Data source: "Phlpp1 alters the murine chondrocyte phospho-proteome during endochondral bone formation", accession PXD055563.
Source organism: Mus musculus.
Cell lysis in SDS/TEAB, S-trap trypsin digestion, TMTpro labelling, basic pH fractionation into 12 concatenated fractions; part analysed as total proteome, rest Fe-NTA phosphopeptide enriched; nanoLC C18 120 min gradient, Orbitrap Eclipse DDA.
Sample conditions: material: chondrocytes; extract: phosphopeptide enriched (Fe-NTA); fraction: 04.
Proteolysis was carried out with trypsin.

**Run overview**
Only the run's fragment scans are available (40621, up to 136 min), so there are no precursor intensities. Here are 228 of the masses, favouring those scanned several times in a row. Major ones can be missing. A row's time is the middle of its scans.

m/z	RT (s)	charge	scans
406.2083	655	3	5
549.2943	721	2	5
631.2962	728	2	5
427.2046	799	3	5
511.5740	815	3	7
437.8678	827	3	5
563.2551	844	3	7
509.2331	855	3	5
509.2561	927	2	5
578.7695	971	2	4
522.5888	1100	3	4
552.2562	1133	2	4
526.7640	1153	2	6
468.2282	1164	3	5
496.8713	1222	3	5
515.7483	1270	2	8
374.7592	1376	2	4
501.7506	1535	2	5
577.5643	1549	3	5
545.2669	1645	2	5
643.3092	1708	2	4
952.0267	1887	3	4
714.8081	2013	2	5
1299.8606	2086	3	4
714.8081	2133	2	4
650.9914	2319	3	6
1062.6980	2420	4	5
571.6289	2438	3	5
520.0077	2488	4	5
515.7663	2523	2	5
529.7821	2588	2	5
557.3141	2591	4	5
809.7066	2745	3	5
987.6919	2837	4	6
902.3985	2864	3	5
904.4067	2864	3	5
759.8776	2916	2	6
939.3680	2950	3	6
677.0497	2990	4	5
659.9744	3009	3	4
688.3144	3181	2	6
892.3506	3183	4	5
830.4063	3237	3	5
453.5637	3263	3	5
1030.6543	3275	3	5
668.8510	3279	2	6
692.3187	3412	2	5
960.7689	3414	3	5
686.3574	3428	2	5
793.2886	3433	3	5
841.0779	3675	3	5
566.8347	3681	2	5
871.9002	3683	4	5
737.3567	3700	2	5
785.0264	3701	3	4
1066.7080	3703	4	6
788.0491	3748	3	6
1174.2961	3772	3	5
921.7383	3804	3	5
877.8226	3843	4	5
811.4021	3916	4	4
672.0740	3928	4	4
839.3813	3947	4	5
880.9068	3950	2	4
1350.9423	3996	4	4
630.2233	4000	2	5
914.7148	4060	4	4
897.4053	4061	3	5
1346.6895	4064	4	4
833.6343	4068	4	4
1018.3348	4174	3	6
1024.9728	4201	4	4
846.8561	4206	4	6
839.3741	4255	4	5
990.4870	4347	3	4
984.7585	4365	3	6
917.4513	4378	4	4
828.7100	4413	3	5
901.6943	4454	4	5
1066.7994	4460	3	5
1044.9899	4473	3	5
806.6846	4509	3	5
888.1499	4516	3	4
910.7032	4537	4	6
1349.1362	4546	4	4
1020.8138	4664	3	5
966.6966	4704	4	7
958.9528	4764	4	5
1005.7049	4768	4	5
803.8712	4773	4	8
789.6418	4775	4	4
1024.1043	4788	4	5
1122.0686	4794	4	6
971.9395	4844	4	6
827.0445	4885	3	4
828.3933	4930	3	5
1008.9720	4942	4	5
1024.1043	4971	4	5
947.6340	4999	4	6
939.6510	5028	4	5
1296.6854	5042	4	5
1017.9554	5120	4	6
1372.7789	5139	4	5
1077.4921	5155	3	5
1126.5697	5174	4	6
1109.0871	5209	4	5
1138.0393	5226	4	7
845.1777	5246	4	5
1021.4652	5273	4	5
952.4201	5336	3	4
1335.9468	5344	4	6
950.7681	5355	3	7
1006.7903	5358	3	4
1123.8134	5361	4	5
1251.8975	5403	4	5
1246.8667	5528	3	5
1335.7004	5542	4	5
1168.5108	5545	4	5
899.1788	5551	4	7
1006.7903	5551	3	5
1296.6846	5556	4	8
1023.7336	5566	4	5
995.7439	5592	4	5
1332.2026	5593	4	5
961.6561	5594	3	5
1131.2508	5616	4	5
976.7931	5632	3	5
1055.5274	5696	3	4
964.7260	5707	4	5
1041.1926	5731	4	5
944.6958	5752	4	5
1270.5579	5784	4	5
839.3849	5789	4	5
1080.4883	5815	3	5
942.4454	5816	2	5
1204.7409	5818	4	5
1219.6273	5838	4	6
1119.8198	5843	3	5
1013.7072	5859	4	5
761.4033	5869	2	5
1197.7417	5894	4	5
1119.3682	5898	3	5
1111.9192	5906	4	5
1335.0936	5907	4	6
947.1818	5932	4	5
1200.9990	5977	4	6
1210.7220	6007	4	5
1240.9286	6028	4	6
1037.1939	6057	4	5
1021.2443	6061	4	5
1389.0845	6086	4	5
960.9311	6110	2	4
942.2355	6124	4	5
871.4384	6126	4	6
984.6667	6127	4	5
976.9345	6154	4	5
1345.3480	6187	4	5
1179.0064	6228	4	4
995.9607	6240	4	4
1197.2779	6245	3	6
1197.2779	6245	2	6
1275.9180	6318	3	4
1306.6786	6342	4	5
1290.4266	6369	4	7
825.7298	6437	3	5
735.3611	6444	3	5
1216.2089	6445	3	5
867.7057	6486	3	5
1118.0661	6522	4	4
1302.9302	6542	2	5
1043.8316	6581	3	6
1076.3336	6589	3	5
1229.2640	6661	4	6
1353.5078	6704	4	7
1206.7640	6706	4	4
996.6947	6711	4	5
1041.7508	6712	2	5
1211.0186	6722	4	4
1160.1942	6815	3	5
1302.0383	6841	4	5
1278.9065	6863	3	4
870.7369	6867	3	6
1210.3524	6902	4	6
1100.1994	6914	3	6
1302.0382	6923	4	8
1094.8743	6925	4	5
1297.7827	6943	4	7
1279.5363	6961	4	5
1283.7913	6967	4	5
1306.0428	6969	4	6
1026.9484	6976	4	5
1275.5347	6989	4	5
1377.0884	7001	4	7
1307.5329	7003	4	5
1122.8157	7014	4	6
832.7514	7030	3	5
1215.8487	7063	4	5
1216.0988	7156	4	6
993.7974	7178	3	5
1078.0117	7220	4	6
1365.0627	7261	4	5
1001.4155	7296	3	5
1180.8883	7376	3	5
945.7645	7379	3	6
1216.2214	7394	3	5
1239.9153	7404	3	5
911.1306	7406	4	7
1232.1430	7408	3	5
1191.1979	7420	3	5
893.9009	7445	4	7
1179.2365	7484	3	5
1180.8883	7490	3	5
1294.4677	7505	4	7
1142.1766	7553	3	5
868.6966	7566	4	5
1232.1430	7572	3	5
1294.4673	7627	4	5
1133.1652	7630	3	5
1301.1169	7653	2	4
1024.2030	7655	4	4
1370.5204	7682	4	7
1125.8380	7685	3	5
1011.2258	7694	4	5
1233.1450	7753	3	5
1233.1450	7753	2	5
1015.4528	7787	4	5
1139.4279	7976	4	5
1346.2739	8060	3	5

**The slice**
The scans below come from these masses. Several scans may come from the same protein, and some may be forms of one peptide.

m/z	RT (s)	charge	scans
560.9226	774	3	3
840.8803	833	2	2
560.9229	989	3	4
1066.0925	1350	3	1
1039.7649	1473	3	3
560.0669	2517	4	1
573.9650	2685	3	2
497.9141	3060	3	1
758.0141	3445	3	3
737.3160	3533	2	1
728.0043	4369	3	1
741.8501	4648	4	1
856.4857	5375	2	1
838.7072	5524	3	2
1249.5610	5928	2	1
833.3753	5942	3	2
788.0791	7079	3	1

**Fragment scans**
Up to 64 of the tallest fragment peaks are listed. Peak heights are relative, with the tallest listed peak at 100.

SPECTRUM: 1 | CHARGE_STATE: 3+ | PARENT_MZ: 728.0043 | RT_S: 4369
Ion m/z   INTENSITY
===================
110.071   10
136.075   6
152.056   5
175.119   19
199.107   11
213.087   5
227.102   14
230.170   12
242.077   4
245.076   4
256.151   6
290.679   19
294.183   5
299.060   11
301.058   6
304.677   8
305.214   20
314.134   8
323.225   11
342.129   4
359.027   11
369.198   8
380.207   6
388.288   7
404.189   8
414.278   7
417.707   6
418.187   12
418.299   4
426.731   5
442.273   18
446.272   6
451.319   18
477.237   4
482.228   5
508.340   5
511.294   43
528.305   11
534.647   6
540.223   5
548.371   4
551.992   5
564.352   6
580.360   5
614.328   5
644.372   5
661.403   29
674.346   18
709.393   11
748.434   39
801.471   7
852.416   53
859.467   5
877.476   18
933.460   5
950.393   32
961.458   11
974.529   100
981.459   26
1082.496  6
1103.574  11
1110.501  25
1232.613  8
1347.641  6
Peak assignments: 110.071 is imm. H, 136.075 is imm. Y, 175.119 is y1, 199.107 is internal PE-CO, 227.102 is internal PE, 245.076 is internal ED, 256.151 is b2-H3PO4++, 304.677 is b3-H3PO4++, 305.214 is tag ion, 314.134 is internal PES, 342.129 is internal PED, 369.198 is b4-H3PO4++, 414.278 is a1, 418.187 is b4++, 442.273 is b1, 511.294 is b2-H3PO4, 540.223 is b6++, 564.352 is y4, 644.372 is y5-NH3, 661.403 is y5, 748.434 is y6, 852.416 is b5-H3PO4, 859.467 is y7-H2O, 877.476 is y7, 950.393 is b5, 974.529 is y8, 981.459 is b6-H3PO4, 1103.574 is y9, 1110.501 is b7-H3PO4, 1232.613 is y10, 1347.641 is y11
Shortlist:
  [TMTpro]-HS[Phospho]PEDEEPESPLLYR	0.99
From: Isoform 2 of Ras association domain-containing protein 6 (Rassf6, Q80UQ2-2)

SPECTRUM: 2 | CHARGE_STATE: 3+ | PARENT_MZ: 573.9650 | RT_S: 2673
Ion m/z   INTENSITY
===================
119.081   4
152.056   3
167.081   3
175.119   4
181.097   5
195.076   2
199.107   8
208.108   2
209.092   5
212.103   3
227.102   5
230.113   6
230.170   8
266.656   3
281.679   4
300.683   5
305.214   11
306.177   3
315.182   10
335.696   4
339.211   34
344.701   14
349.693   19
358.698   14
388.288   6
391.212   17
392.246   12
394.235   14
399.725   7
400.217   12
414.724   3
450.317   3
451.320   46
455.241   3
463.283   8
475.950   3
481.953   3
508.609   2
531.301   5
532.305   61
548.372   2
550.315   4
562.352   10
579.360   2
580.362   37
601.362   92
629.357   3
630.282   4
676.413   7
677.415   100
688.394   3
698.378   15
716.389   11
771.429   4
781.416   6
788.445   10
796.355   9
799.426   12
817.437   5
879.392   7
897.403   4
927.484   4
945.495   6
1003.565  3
Peak assignments: 199.107 is internal PE-CO, 209.092 is internal PE-H2O, 212.103 is internal TQ-H2O, 227.102 is internal PE, 230.113 is internal TQ, 281.679 is y2-H2O++, 305.214 is tag ion, 339.211 is y3++, 392.246 is b1, 394.235 is y4-H2O++, 451.320 is y1, 463.283 is b2, 532.305 is b3-H3PO4, 562.352 is y2-H2O, 580.362 is y2, 629.357 is b4-H3PO4, 630.282 is b3, 677.415 is y3, 716.389 is b5-H3PO4, 788.445 is y4-NH3, 796.355 is b5-H2O, 817.437 is b6-H3PO4, 897.403 is b6-H2O, 945.495 is b7-H3PO4
Shortlist:
  [TMTpro]-SAS[Phospho]PSTQPEK[TMTpro]	0.99
From: Myeloid/lymphoid or mixed-lineage leukemia; translocated to, 6 (Mllt6, B1AR10)

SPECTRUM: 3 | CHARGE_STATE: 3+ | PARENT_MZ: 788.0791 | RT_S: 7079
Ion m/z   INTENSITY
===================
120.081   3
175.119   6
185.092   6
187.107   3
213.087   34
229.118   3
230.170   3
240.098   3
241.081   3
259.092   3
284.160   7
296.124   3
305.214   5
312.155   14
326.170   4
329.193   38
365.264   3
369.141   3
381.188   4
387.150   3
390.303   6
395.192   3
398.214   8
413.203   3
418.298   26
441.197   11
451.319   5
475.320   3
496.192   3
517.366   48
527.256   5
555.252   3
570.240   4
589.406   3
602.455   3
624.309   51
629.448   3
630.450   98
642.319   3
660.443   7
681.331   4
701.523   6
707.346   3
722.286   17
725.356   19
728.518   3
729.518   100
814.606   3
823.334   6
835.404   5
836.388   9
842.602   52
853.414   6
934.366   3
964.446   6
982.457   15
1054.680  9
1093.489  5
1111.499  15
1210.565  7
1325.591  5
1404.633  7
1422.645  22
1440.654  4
Peak assignments: 175.119 is y1, 185.092 is internal PD-CO, 213.087 is internal PD, 229.118 is internal VE, 241.081 is internal EE-H2O, 259.092 is internal EE, 305.214 is tag ion, 312.155 is internal PDV, 326.170 is internal LPD, 329.193 is y3, 369.141 is internal EEQ-H2O, 387.150 is internal EEQ, 390.303 is a1, 398.214 is y4-H3PO4, 418.298 is b1, 441.197 is internal PDVE, 496.192 is y4, 517.366 is b2, 527.256 is y5-H3PO4, 570.240 is internal PDVEE, 602.455 is a3, 624.309 is y6-H3PO4, 630.450 is b3, 701.523 is a4, 722.286 is y6, 725.356 is y7-H3PO4, 729.518 is b4, 814.606 is a5, 823.334 is y7, 842.602 is b5, 853.414 is y8-H3PO4, 934.366 is y8-NH3, 982.457 is y9-H3PO4, 1054.680 is b7, 1111.499 is y10-H3PO4, 1210.565 is y11-H3PO4, 1325.591 is y12-H3PO4, 1422.645 is y13-H3PO4
Shortlist:
  [TMTpro]-LVLVLPDVEEQTPES[Phospho]PGR	0.99
From: Germinal-center associated nuclear protein (Mcm3ap, Q9WUU9)

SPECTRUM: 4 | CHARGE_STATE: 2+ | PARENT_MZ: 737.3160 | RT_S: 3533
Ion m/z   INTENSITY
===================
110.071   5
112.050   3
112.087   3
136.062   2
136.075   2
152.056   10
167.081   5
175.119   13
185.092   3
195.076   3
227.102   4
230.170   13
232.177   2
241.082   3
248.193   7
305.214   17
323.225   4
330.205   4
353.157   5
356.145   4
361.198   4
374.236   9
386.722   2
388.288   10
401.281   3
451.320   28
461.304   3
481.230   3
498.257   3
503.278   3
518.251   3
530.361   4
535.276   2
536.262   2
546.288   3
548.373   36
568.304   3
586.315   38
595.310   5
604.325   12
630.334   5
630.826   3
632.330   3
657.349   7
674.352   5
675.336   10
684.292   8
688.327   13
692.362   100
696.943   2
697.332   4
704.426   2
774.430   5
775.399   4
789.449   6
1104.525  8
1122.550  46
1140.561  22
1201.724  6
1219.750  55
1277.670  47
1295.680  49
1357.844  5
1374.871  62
Peak assignments: 110.071 is imm. H, 112.087 is imm. R-NH3, 175.119 is y1, 305.214 is tag ion, 361.198 is y2, 481.230 is y3-NH3, 498.257 is y3, 503.278 is b2-H3PO4, 518.251 is internal PPHW, 595.310 is y4, 675.336 is y5-NH3, 684.292 is b3-H3PO4, 688.327 is precursor-H3PO4++, 692.362 is y5, 775.399 is y6-H3PO4
Shortlist:
  [TMTpro]-S[Phospho]ET[Phospho]PPHWR	0.99
From: Peptidyl-prolyl cis-trans isomerase G (Ppig, A2AR02)

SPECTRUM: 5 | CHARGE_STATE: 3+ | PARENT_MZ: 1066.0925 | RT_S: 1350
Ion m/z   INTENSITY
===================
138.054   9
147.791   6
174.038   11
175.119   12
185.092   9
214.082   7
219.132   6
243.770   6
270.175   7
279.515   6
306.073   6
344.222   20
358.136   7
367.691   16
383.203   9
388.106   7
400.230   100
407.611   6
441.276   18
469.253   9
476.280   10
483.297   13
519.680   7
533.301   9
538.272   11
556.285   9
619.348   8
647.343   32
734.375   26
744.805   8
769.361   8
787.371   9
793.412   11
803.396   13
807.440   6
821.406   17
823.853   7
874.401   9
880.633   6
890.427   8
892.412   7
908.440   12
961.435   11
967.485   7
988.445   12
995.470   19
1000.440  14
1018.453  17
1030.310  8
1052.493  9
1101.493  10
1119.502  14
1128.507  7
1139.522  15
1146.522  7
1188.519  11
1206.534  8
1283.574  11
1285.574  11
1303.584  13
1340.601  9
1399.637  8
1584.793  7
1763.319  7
Peak assignments: 175.119 is y1, 185.092 is internal PS, 383.203 is y4-NH3, 400.230 is y4, 469.253 is y5-H2O, 476.280 is b3, 533.301 is b4, 556.285 is y6-H3PO4, 619.348 is a5, 647.343 is b5, 734.375 is b6, 787.371 is y9-H3PO4, 793.412 is a7, 803.396 is b7-H2O, 821.406 is b7, 874.401 is y10-H3PO4, 890.427 is b8-H2O, 908.440 is b8, 961.435 is y11-H3PO4, 995.470 is b9, 1018.453 is y12-H3PO4, 1052.493 is b10, 1119.502 is y13-H3PO4, 1139.522 is b11, 1206.534 is y14-H3PO4, 1283.574 is b13, 1303.584 is y15-H3PO4, 1340.601 is b14
Shortlist:
  [TMTpro]-GGGGNSSSSGSGSGSGSGS[Phospho]PSTGSSGSSS[Phospho]SPGAR	0.55
  [TMTpro]-GGGGNSSSSGSGSGSGS[Phospho]GSPSTGSSGSSS[Phospho]SPGAR	0.15
  [TMTpro]-GGGGNSSSSGSGSGS[Phospho]GSGSPSTGSSGSSS[Phospho]SPGAR	0.15
  [TMTpro]-GGGGNSSSSGSGSGSGSGS[Phospho]PSTGSSGSS[Phospho]SSPGAR	0.05
From: Aspartyl/asparaginyl beta-hydroxylase (Asph, Q8BSY0)

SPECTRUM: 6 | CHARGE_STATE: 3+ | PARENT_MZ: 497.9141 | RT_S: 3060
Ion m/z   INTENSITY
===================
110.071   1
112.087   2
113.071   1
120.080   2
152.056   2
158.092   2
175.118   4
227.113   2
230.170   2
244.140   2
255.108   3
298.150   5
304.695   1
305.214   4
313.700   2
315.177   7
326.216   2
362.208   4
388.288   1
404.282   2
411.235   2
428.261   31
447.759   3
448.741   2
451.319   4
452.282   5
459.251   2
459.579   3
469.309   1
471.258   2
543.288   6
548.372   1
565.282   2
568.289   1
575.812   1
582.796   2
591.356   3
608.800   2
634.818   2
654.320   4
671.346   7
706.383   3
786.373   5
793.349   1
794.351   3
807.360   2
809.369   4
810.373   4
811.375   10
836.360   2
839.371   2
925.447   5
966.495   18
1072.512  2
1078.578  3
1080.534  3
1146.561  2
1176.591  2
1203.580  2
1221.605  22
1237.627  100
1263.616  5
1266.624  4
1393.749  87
Peak assignments: 112.087 is imm. R-NH3, 120.080 is imm. F, 158.092 is y1-NH3, 175.118 is y1, 244.140 is y2-H3PO4, 255.108 is y4-NH3++, 304.695 is b2++, 305.214 is tag ion, 315.177 is y3-H3PO4, 362.208 is b3++, 428.261 is y4-H3PO4, 452.282 is b1, 543.288 is y5-H3PO4, 575.812 is b7++, 591.356 is b2-NH3, 671.346 is y6-H3PO4, 706.383 is b3-NH3, 786.373 is y7-H3PO4, 966.495 is b5
Shortlist:
  [TMTpro]-FRDQDLAS[Phospho]R	0.99
From: Putative RNA-binding protein Luc7-like 2 (Luc7l2, Q7TNC4)

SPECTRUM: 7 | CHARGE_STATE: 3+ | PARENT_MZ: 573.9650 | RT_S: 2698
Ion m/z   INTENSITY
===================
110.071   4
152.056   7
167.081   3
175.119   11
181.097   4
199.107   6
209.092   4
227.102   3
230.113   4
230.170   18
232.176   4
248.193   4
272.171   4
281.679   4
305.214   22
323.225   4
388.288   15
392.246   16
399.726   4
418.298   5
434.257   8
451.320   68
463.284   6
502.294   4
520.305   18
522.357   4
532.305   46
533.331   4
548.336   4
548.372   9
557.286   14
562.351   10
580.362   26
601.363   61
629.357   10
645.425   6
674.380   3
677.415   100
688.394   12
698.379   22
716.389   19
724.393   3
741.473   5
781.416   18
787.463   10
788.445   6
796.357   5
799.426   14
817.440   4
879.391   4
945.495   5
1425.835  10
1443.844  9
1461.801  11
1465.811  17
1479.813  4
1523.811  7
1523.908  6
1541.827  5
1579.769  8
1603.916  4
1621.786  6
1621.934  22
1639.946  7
Same precursor as scan 2 and at about the same time. Shared peaks include that scan's b1, b2, y1, y2 and y3.
Peak assignments: 199.107 is internal PE-CO, 209.092 is internal PE-H2O, 227.102 is internal PE, 230.113 is internal TQ, 281.679 is y2-H2O++, 305.214 is tag ion, 392.246 is b1, 451.320 is y1, 463.284 is b2, 532.305 is b3-H3PO4, 562.351 is y2-H2O, 580.362 is y2, 629.357 is b4-H3PO4, 677.415 is y3, 716.389 is b5-H3PO4, 787.463 is y4-H2O, 788.445 is y4-NH3, 796.357 is b5-H2O, 817.440 is b6-H3PO4, 945.495 is b7-H3PO4
Shortlist:
  [TMTpro]-SAS[Phospho]PSTQPEK[TMTpro]	0.99
From: Myeloid/lymphoid or mixed-lineage leukemia; translocated to, 6 (Mllt6, B1AR10)

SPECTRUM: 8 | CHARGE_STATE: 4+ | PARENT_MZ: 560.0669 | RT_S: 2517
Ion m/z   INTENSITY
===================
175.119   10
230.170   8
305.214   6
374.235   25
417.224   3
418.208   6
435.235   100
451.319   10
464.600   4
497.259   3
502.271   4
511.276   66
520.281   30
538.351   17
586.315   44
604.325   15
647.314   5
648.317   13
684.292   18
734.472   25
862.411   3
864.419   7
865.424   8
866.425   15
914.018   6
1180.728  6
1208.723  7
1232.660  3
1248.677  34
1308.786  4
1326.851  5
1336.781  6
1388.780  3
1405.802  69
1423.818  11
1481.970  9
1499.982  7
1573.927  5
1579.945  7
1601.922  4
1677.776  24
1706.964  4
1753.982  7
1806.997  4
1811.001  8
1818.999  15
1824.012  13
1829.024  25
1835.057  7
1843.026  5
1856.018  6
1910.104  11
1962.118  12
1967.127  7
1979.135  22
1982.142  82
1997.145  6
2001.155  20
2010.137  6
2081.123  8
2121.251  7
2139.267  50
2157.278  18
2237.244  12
Peak assignments: 305.214 is tag ion, 451.319 is y1, 538.351 is y2, 734.472 is y4, 1180.728 is a5, 1208.723 is b5, 1308.786 is a6, 1336.781 is b6, 1405.802 is b7-H3PO4, 1601.922 is b9-H3PO4, 2237.244 is precursor
Shortlist:
  [TMTpro]-K[TMTpro]ADREQS[Phospho]PVSK[TMTpro]	0.90
From: Peptidyl-prolyl cis-trans isomerase G (Ppig, A2AR02)

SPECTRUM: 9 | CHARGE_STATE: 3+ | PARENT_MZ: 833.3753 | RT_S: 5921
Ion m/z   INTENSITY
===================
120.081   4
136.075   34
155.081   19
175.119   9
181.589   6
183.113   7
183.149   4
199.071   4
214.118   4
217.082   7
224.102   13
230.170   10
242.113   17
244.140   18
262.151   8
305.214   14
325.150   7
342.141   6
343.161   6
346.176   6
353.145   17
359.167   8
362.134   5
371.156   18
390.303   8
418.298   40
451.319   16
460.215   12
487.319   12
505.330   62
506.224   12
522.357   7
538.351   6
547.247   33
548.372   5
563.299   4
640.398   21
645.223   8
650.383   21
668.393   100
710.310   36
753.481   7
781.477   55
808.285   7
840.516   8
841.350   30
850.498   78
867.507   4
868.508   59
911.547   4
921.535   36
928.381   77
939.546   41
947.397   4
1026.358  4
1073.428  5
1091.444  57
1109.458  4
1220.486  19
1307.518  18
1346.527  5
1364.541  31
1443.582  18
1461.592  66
Peak assignments: 136.075 is imm. Y, 155.081 is internal PG, 175.119 is y1, 199.071 is internal SE-H2O, 217.082 is internal SE, 224.102 is internal PGS-H2O, 242.113 is internal PGS, 244.140 is y2-H3PO4, 305.214 is tag ion, 359.167 is y3-H3PO4, 371.156 is internal PGSE, 390.303 is a1, 418.298 is b1, 460.215 is y4-H3PO4, 487.319 is b2-H2O, 505.330 is b2, 547.247 is y5-H3PO4, 640.398 is a3, 645.223 is y5, 650.383 is b3-H2O, 668.393 is b3, 710.310 is y6-H3PO4, 753.481 is a4, 781.477 is b4, 808.285 is y6, 840.516 is a5, 841.350 is y7-H3PO4, 850.498 is b5-H2O, 868.508 is b5, 911.547 is a6, 921.535 is b6-H2O, 928.381 is y8-H3PO4, 939.546 is b6, 1026.358 is y8, 1091.444 is y9-H3PO4, 1220.486 is y10-H3PO4, 1307.518 is y11-H3PO4, 1364.541 is y12-H3PO4, 1461.592 is y13-H3PO4
Shortlist:
  [TMTpro]-LSYLSAPGSEYSMYSTDS[Phospho]R	0.85
  [TMTpro]-LSYLSAPGSEYSMYST[Phospho]DSR	0.10
From: Tight junction protein 1 (Tjp1, P39447)

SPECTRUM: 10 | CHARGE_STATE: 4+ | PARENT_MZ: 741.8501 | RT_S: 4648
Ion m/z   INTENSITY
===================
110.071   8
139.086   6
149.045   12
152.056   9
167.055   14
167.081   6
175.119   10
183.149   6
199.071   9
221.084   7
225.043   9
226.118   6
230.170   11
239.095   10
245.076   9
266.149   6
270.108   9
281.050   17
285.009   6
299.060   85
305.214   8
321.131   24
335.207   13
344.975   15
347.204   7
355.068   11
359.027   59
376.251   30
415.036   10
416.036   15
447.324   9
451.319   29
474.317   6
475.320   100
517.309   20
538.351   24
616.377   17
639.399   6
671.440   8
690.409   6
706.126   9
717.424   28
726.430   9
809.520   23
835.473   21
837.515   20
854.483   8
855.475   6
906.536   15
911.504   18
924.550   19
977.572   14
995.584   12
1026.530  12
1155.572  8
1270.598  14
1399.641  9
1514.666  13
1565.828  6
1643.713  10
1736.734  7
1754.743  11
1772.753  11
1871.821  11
Peak assignments: 110.071 is imm. H, 175.119 is y1, 245.076 is internal ED, 305.214 is tag ion, 347.204 is y3, 376.251 is b1, 447.324 is a2, 475.320 is b2, 517.309 is y5, 616.377 is y6, 671.440 is b4, 717.424 is y7, 837.515 is b6-H3PO4, 854.483 is y8, 911.504 is y9, 924.550 is b7-H3PO4, 995.584 is b8-H3PO4, 1026.530 is y10, 1155.572 is y11, 1270.598 is y12, 1399.641 is y13, 1514.666 is y14, 1643.713 is y15, 1754.743 is y16-H2O, 1772.753 is y16, 1871.821 is y17
Shortlist:
  [TMTpro]-AVPVS[Phospho]PSAVEEDEDEDGHTVVATAR	0.85
  [TMTpro]-AVPVSPS[Phospho]AVEEDEDEDGHTVVATAR	0.10
From: Tight junction protein 1 (Tjp1, P39447)

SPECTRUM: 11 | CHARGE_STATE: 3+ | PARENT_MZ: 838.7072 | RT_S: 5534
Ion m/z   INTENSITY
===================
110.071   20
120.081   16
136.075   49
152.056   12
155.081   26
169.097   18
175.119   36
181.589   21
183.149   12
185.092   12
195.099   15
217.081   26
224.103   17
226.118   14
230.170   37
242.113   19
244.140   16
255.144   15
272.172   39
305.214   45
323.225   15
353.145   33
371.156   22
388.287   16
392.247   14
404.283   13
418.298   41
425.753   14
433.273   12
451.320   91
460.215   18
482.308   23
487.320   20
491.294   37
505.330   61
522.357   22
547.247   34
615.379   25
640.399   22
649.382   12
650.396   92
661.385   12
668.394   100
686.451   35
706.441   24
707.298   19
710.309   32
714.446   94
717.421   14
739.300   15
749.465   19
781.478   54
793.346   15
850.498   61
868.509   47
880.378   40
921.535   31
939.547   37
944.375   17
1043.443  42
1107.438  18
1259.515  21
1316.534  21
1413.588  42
Against scan 9, this peptide measures about 16.00 Da heavier. The peaks in common include that scan's b1, b2, b3, b4, b5, b6 and y1.
Peak assignments: 136.075 is imm. Y, 175.119 is y1, 224.103 is internal PGS-H2O, 226.118 is internal APG, 242.113 is internal PGS, 244.140 is y2-H3PO4, 305.214 is tag ion, 371.156 is internal PGSE, 418.298 is b1, 460.215 is y4-H3PO4, 487.320 is b2-H2O, 505.330 is b2, 547.247 is y5-H3PO4, 640.399 is a3, 668.394 is b3, 710.309 is y6-H3PO4, 739.300 is y13-H3PO4++, 781.478 is b4, 850.498 is b5-H2O, 868.509 is b5, 921.535 is b6-H2O, 939.547 is b6, 944.375 is y8-H3PO4, 1107.438 is y9-H3PO4
Shortlist:
  [TMTpro]-LSYLSAPGSEYSM[Oxidation]YSTDS[Phospho]R	0.95
From: Tight junction protein 1 (Tjp1, P39447)

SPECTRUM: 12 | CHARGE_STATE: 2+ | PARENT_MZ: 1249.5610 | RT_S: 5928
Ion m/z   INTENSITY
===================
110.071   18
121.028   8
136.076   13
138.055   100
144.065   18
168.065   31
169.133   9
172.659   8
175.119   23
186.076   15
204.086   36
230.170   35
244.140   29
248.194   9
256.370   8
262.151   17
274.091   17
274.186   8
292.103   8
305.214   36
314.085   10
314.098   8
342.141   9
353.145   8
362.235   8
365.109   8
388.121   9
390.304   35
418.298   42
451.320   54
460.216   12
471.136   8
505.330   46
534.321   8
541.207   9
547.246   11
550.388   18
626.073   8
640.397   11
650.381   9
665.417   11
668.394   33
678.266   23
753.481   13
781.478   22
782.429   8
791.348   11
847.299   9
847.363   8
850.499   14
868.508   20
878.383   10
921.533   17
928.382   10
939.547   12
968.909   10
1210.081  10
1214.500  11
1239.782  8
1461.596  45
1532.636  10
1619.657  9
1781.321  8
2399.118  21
The same neutral mass as scan 9, in a different charge state and at about the same time. A modification may sit on another residue here, which would move the fragments between the two sites. Recurring here: scan 9's b1, b2, b3, b4, b5, b6 and y1.
Peak assignments: 136.076 is imm. Y, 175.119 is y1, 244.140 is y2-H2O, 262.151 is y2, 305.214 is tag ion, 390.304 is a1, 418.298 is b1, 460.216 is y4-H3PO4, 505.330 is b2, 547.246 is y5-H3PO4, 640.397 is a3, 650.381 is b3-H2O, 668.394 is b3, 753.481 is a4, 781.478 is b4, 850.499 is b5-H2O, 868.508 is b5, 921.533 is b6-H2O, 928.382 is y8-H3PO4, 939.547 is b6, 1461.596 is y13-H3PO4, 1532.636 is y14-H3PO4, 1619.657 is y15-H3PO4
Shortlist:
  [TMTpro]-LSYLSAPGSEYSMYST[Phospho]DSR	0.60
  [TMTpro]-LSYLSAPGSEYSMYSTDS[Phospho]R	0.25
  [TMTpro]-LSYLSAPGSEYSMYS[Phospho]TDSR	0.15
From: Tight junction protein 1 (Tjp1, P39447)

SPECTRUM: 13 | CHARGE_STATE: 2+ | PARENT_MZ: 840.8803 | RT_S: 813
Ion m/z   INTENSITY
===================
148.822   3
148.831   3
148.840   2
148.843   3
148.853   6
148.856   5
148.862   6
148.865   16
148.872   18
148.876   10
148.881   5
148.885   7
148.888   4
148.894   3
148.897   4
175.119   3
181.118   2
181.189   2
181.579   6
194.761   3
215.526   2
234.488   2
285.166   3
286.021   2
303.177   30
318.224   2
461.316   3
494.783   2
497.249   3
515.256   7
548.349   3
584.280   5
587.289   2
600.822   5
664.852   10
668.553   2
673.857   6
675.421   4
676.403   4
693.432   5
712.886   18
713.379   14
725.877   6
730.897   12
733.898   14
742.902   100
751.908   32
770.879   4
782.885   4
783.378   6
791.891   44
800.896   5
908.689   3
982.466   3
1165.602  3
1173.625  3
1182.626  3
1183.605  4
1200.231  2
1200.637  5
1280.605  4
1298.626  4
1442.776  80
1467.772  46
Peak assignments: 175.119 is y1, 285.166 is y2-H2O, 303.177 is y2, 461.316 is b1, 497.249 is y4-H2O, 515.256 is y4, 548.349 is b2, 584.280 is y5-H3PO4, 676.403 is b3, 791.891 is precursor-H3PO4++, 1280.605 is b8-H3PO4
Shortlist:
  [TMTpro]-RSQS[Phospho]RS[Phospho]PDQR	0.98
From: Tight junction protein 1 (Tjp1, P39447)

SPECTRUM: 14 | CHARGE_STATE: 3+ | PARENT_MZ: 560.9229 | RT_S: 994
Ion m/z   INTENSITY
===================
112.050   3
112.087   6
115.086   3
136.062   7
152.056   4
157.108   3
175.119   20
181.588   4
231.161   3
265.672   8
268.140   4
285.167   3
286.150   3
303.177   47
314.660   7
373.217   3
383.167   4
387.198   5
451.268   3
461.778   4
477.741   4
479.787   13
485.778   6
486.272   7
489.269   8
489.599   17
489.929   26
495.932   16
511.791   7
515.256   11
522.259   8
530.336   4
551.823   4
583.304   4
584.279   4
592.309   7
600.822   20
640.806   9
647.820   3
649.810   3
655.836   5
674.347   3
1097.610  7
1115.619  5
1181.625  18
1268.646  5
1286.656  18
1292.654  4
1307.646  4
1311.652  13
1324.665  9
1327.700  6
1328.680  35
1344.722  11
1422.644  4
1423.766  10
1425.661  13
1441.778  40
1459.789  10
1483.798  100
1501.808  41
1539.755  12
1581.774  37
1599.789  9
The same neutral mass as scan 13, at another charge, but 3 min later. A modification may sit on another residue here, which would move the fragments between the two sites. The peaks in common include scan 13's y1, y2 and y4.
Peak assignments: 112.087 is imm. R-NH3, 157.108 is y1-H2O, 175.119 is y1, 231.161 is b1++, 265.672 is b2-H3PO4++, 285.167 is y2-H2O, 286.150 is y2-NH3, 303.177 is y2, 314.660 is b2++, 373.217 is b4-H3PO4++, 451.268 is b5-H3PO4++, 515.256 is y4, 530.336 is b2-H3PO4, 584.279 is y5-H3PO4, 640.806 is b8-H3PO4++
Shortlist:
  [TMTpro]-RS[Phospho]QSRS[Phospho]PDQR	0.95
From: Tight junction protein 1 (Tjp1, P39447)

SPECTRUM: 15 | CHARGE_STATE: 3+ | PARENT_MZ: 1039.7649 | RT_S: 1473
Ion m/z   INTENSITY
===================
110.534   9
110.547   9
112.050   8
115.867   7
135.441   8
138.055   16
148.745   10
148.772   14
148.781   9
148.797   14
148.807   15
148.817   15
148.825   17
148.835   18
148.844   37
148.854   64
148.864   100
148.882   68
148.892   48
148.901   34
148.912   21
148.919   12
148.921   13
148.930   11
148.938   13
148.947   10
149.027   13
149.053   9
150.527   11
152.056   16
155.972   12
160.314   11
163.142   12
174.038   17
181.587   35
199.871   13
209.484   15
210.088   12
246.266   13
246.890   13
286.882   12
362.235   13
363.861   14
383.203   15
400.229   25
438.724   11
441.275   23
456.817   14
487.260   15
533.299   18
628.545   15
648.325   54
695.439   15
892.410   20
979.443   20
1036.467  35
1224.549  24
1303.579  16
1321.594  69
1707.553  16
Peak assignments: 362.235 is b1, 383.203 is y4-NH3, 400.229 is y4, 487.260 is y5, 533.299 is b4, 648.325 is b5, 892.410 is y10, 979.443 is y11, 1036.467 is y12, 1224.549 is y14, 1303.579 is y15-H2O, 1321.594 is y15
Shortlist:
  [TMTpro]-GGGGN[Deamidated]S[Phospho]SSSGSGSGSGSGSPSTGSSGSSSSPGAR	0.90
From: Aspartyl/asparaginyl beta-hydroxylase (Asph, Q8BSY0)

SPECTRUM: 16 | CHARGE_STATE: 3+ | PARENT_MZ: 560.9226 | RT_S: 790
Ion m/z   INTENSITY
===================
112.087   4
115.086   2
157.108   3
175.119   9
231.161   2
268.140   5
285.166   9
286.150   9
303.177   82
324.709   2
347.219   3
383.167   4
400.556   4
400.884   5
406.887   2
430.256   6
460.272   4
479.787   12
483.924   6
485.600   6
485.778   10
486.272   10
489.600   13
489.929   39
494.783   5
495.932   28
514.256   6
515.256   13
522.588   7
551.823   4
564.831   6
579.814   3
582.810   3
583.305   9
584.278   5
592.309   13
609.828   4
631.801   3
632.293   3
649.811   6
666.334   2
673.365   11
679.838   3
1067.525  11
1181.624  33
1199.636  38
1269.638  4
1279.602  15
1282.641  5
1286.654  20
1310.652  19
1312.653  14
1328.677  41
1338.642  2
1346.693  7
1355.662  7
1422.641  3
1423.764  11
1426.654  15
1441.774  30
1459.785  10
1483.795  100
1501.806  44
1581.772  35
Same neutral mass as scan 13, at another charge and at about the same time. A modification may sit on another residue here, which would move the fragments between the two sites. Recurring here: that scan's y1, y2 and y4.
Peak assignments: 112.087 is imm. R-NH3, 157.108 is y1-H2O, 175.119 is y1, 231.161 is b1++, 285.166 is y2-H2O, 286.150 is y2-NH3, 303.177 is y2, 515.256 is y4, 584.278 is y5-H3PO4
Shortlist:
  [TMTpro]-RS[Phospho]QSRS[Phospho]PDQR	0.55
  [TMTpro]-RSQS[Phospho]RS[Phospho]PDQR	0.35
  [TMTpro]-RS[Phospho]QS[Phospho]RSPDQR	0.05
From: Tight junction protein 1 (Tjp1, P39447)

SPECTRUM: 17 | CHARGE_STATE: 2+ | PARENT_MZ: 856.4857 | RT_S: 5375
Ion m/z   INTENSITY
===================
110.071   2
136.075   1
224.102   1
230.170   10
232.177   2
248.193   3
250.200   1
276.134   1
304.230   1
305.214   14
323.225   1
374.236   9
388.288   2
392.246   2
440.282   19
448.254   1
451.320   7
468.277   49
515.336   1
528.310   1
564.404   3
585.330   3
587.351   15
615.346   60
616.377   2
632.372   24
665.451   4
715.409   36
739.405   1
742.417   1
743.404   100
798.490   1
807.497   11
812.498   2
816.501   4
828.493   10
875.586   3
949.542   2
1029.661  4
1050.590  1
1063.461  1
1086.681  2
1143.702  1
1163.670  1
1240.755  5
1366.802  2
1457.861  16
Peak assignments: 305.214 is tag ion, 451.320 is y1, 515.336 is y7++, 528.310 is b3-H3PO4, 564.404 is y2, 585.330 is b4-H3PO4, 665.451 is y3, 739.405 is b6-H3PO4, 807.497 is precursor-H3PO4++, 875.586 is y5, 949.542 is b8-H3PO4, 1029.661 is y7, 1050.590 is b9-H3PO4, 1086.681 is y8, 1143.702 is y9, 1163.670 is b10-H3PO4, 1240.755 is y10
Shortlist:
  [TMTpro]-S[Phospho]PGGPGPLTLK[TMTpro]	0.90
From: Zyxin (Zyx, Q62523)

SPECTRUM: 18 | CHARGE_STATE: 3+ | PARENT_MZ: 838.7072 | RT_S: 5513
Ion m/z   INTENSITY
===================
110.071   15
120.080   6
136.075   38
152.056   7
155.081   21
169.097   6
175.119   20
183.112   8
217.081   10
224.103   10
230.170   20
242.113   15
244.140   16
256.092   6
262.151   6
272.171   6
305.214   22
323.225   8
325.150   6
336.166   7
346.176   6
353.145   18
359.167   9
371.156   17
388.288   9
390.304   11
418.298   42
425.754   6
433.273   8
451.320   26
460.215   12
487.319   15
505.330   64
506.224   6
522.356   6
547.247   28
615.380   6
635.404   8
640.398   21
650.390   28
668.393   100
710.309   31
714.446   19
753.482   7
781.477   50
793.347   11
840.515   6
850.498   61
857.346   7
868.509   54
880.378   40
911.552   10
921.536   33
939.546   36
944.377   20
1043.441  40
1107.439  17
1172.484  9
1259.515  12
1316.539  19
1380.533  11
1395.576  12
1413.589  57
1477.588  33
The same precursor as scan 11 and at about the same time. The peaks in common include scan 11's b1, b2, b3, b4, b5, b6 and y1.
Peak assignments: 136.075 is imm. Y, 155.081 is internal PG, 169.097 is internal AP, 175.119 is y1, 217.081 is internal SE, 224.103 is internal PGS-H2O, 242.113 is internal PGS, 244.140 is y2-H3PO4, 305.214 is tag ion, 359.167 is y3-H3PO4, 371.156 is internal PGSE, 390.304 is a1, 418.298 is b1, 460.215 is y4-H3PO4, 487.319 is b2-H2O, 505.330 is b2, 547.247 is y5-H3PO4, 640.398 is a3, 668.393 is b3, 710.309 is y6-H3PO4, 753.482 is a4, 781.477 is b4, 840.515 is a5, 850.498 is b5-H2O, 857.346 is y7-H3PO4, 868.509 is b5, 911.552 is a6, 921.536 is b6-H2O, 939.546 is b6, 944.377 is y8-H3PO4, 1107.439 is y9-H3PO4, 1380.533 is y12-H3PO4, 1477.588 is y13-H3PO4
Shortlist:
  [TMTpro]-LSYLSAPGSEYSM[Oxidation]YSTDS[Phospho]R	0.90
  [TMTpro]-LSYLSAPGSEYSM[Oxidation]YST[Phospho]DSR	0.05
From: Tight junction protein 1 (Tjp1, P39447)

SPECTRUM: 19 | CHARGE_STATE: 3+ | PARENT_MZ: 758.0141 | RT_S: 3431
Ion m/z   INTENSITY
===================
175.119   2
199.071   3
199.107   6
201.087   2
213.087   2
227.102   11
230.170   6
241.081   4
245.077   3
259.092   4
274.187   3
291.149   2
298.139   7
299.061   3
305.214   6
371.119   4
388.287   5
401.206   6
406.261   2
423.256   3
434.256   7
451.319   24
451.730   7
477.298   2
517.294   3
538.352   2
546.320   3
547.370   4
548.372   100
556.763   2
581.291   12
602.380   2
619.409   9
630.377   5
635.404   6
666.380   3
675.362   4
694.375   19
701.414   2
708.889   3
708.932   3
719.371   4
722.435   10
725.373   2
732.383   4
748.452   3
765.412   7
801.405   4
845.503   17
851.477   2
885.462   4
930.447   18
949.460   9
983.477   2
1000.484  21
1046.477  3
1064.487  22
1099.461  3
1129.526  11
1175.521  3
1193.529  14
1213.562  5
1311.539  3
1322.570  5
Peak assignments: 298.139 is internal PEA, 305.214 is tag ion, 406.261 is b1, 423.256 is y5++, 451.319 is y1, 477.298 is b2, 546.320 is b3-H3PO4, 548.372 is y2, 602.380 is y3-NH3, 619.409 is y3, 675.362 is b4-H3PO4, 732.383 is b5-H3PO4, 748.452 is y4, 845.503 is y5, 1099.461 is b8-H3PO4
Shortlist:
  [TMTpro]-TAS[Phospho]EGS[Phospho]EAETPEAPK[TMTpro]	0.80
  [TMTpro]-TAS[Phospho]EGSEAET[Phospho]PEAPK[TMTpro]	0.15
From: La-related protein 7 (Larp7, Q05CL8)

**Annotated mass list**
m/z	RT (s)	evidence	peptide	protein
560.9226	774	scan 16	[TMTpro]-RS[Phospho]QSRS[Phospho]PDQR (site uncertain)	Tjp1
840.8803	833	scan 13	[TMTpro]-RSQS[Phospho]RS[Phospho]PDQR	Tjp1
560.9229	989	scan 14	[TMTpro]-RS[Phospho]QSRS[Phospho]PDQR	Tjp1
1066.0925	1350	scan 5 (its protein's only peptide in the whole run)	[TMTpro]-GGGGNSSSSGSGSGSGSGS[Phospho]PSTGSSGSSS[Phospho]SPGAR (site uncertain)	Asph (rests on one peptide)
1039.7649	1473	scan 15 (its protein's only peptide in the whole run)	[TMTpro]-GGGGN[Deamidated]S[Phospho]SSSGSGSGSGSGSPSTGSSGSSSSPGAR	Asph (rests on one peptide)
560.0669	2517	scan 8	[TMTpro]-K[TMTpro]ADREQS[Phospho]PVSK[TMTpro]	Ppig
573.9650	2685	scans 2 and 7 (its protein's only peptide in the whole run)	[TMTpro]-SAS[Phospho]PSTQPEK[TMTpro]	Mllt6 (rests on one peptide)
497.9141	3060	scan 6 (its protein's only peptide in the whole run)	[TMTpro]-FRDQDLAS[Phospho]R	Luc7l2 (rests on one peptide)
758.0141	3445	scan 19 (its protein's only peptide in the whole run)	[TMTpro]-TAS[Phospho]EGS[Phospho]EAETPEAPK[TMTpro] (site uncertain)	Larp7 (rests on one peptide)
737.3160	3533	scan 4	[TMTpro]-S[Phospho]ET[Phospho]PPHWR	Ppig
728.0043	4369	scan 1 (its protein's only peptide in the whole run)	[TMTpro]-HS[Phospho]PEDEEPESPLLYR	Rassf6 (rests on one peptide)
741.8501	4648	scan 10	[TMTpro]-AVPVS[Phospho]PSAVEEDEDEDGHTVVATAR (site uncertain)	Tjp1
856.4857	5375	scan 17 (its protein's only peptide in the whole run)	[TMTpro]-S[Phospho]PGGPGPLTLK[TMTpro]	Zyx (rests on one peptide)
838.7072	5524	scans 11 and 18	[TMTpro]-LSYLSAPGSEYSM[Oxidation]YSTDS[Phospho]R	Tjp1
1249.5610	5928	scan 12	[TMTpro]-LSYLSAPGSEYSMYST[Phospho]DSR (site uncertain)	Tjp1
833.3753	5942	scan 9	[TMTpro]-LSYLSAPGSEYSMYSTDS[Phospho]R (site uncertain)	Tjp1
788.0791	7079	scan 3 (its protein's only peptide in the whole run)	[TMTpro]-LVLVLPDVEEQTPES[Phospho]PGR	Mcm3ap (rests on one peptide)

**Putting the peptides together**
- Scans 4 and 8: 2 peptides of Peptidyl-prolyl cis-trans isomerase G (Ppig, A2AR02). These scans cover residues 354-361 and 679-689 of its 752 residues.
- Scans 9, 10, 11, 12, 13, 14, 16 and 18: 3 peptides of Tight junction protein 1 (Tjp1, P39447). These scans cover residues 310-319, 820-838 and 1610-1634 of its 1745 residues.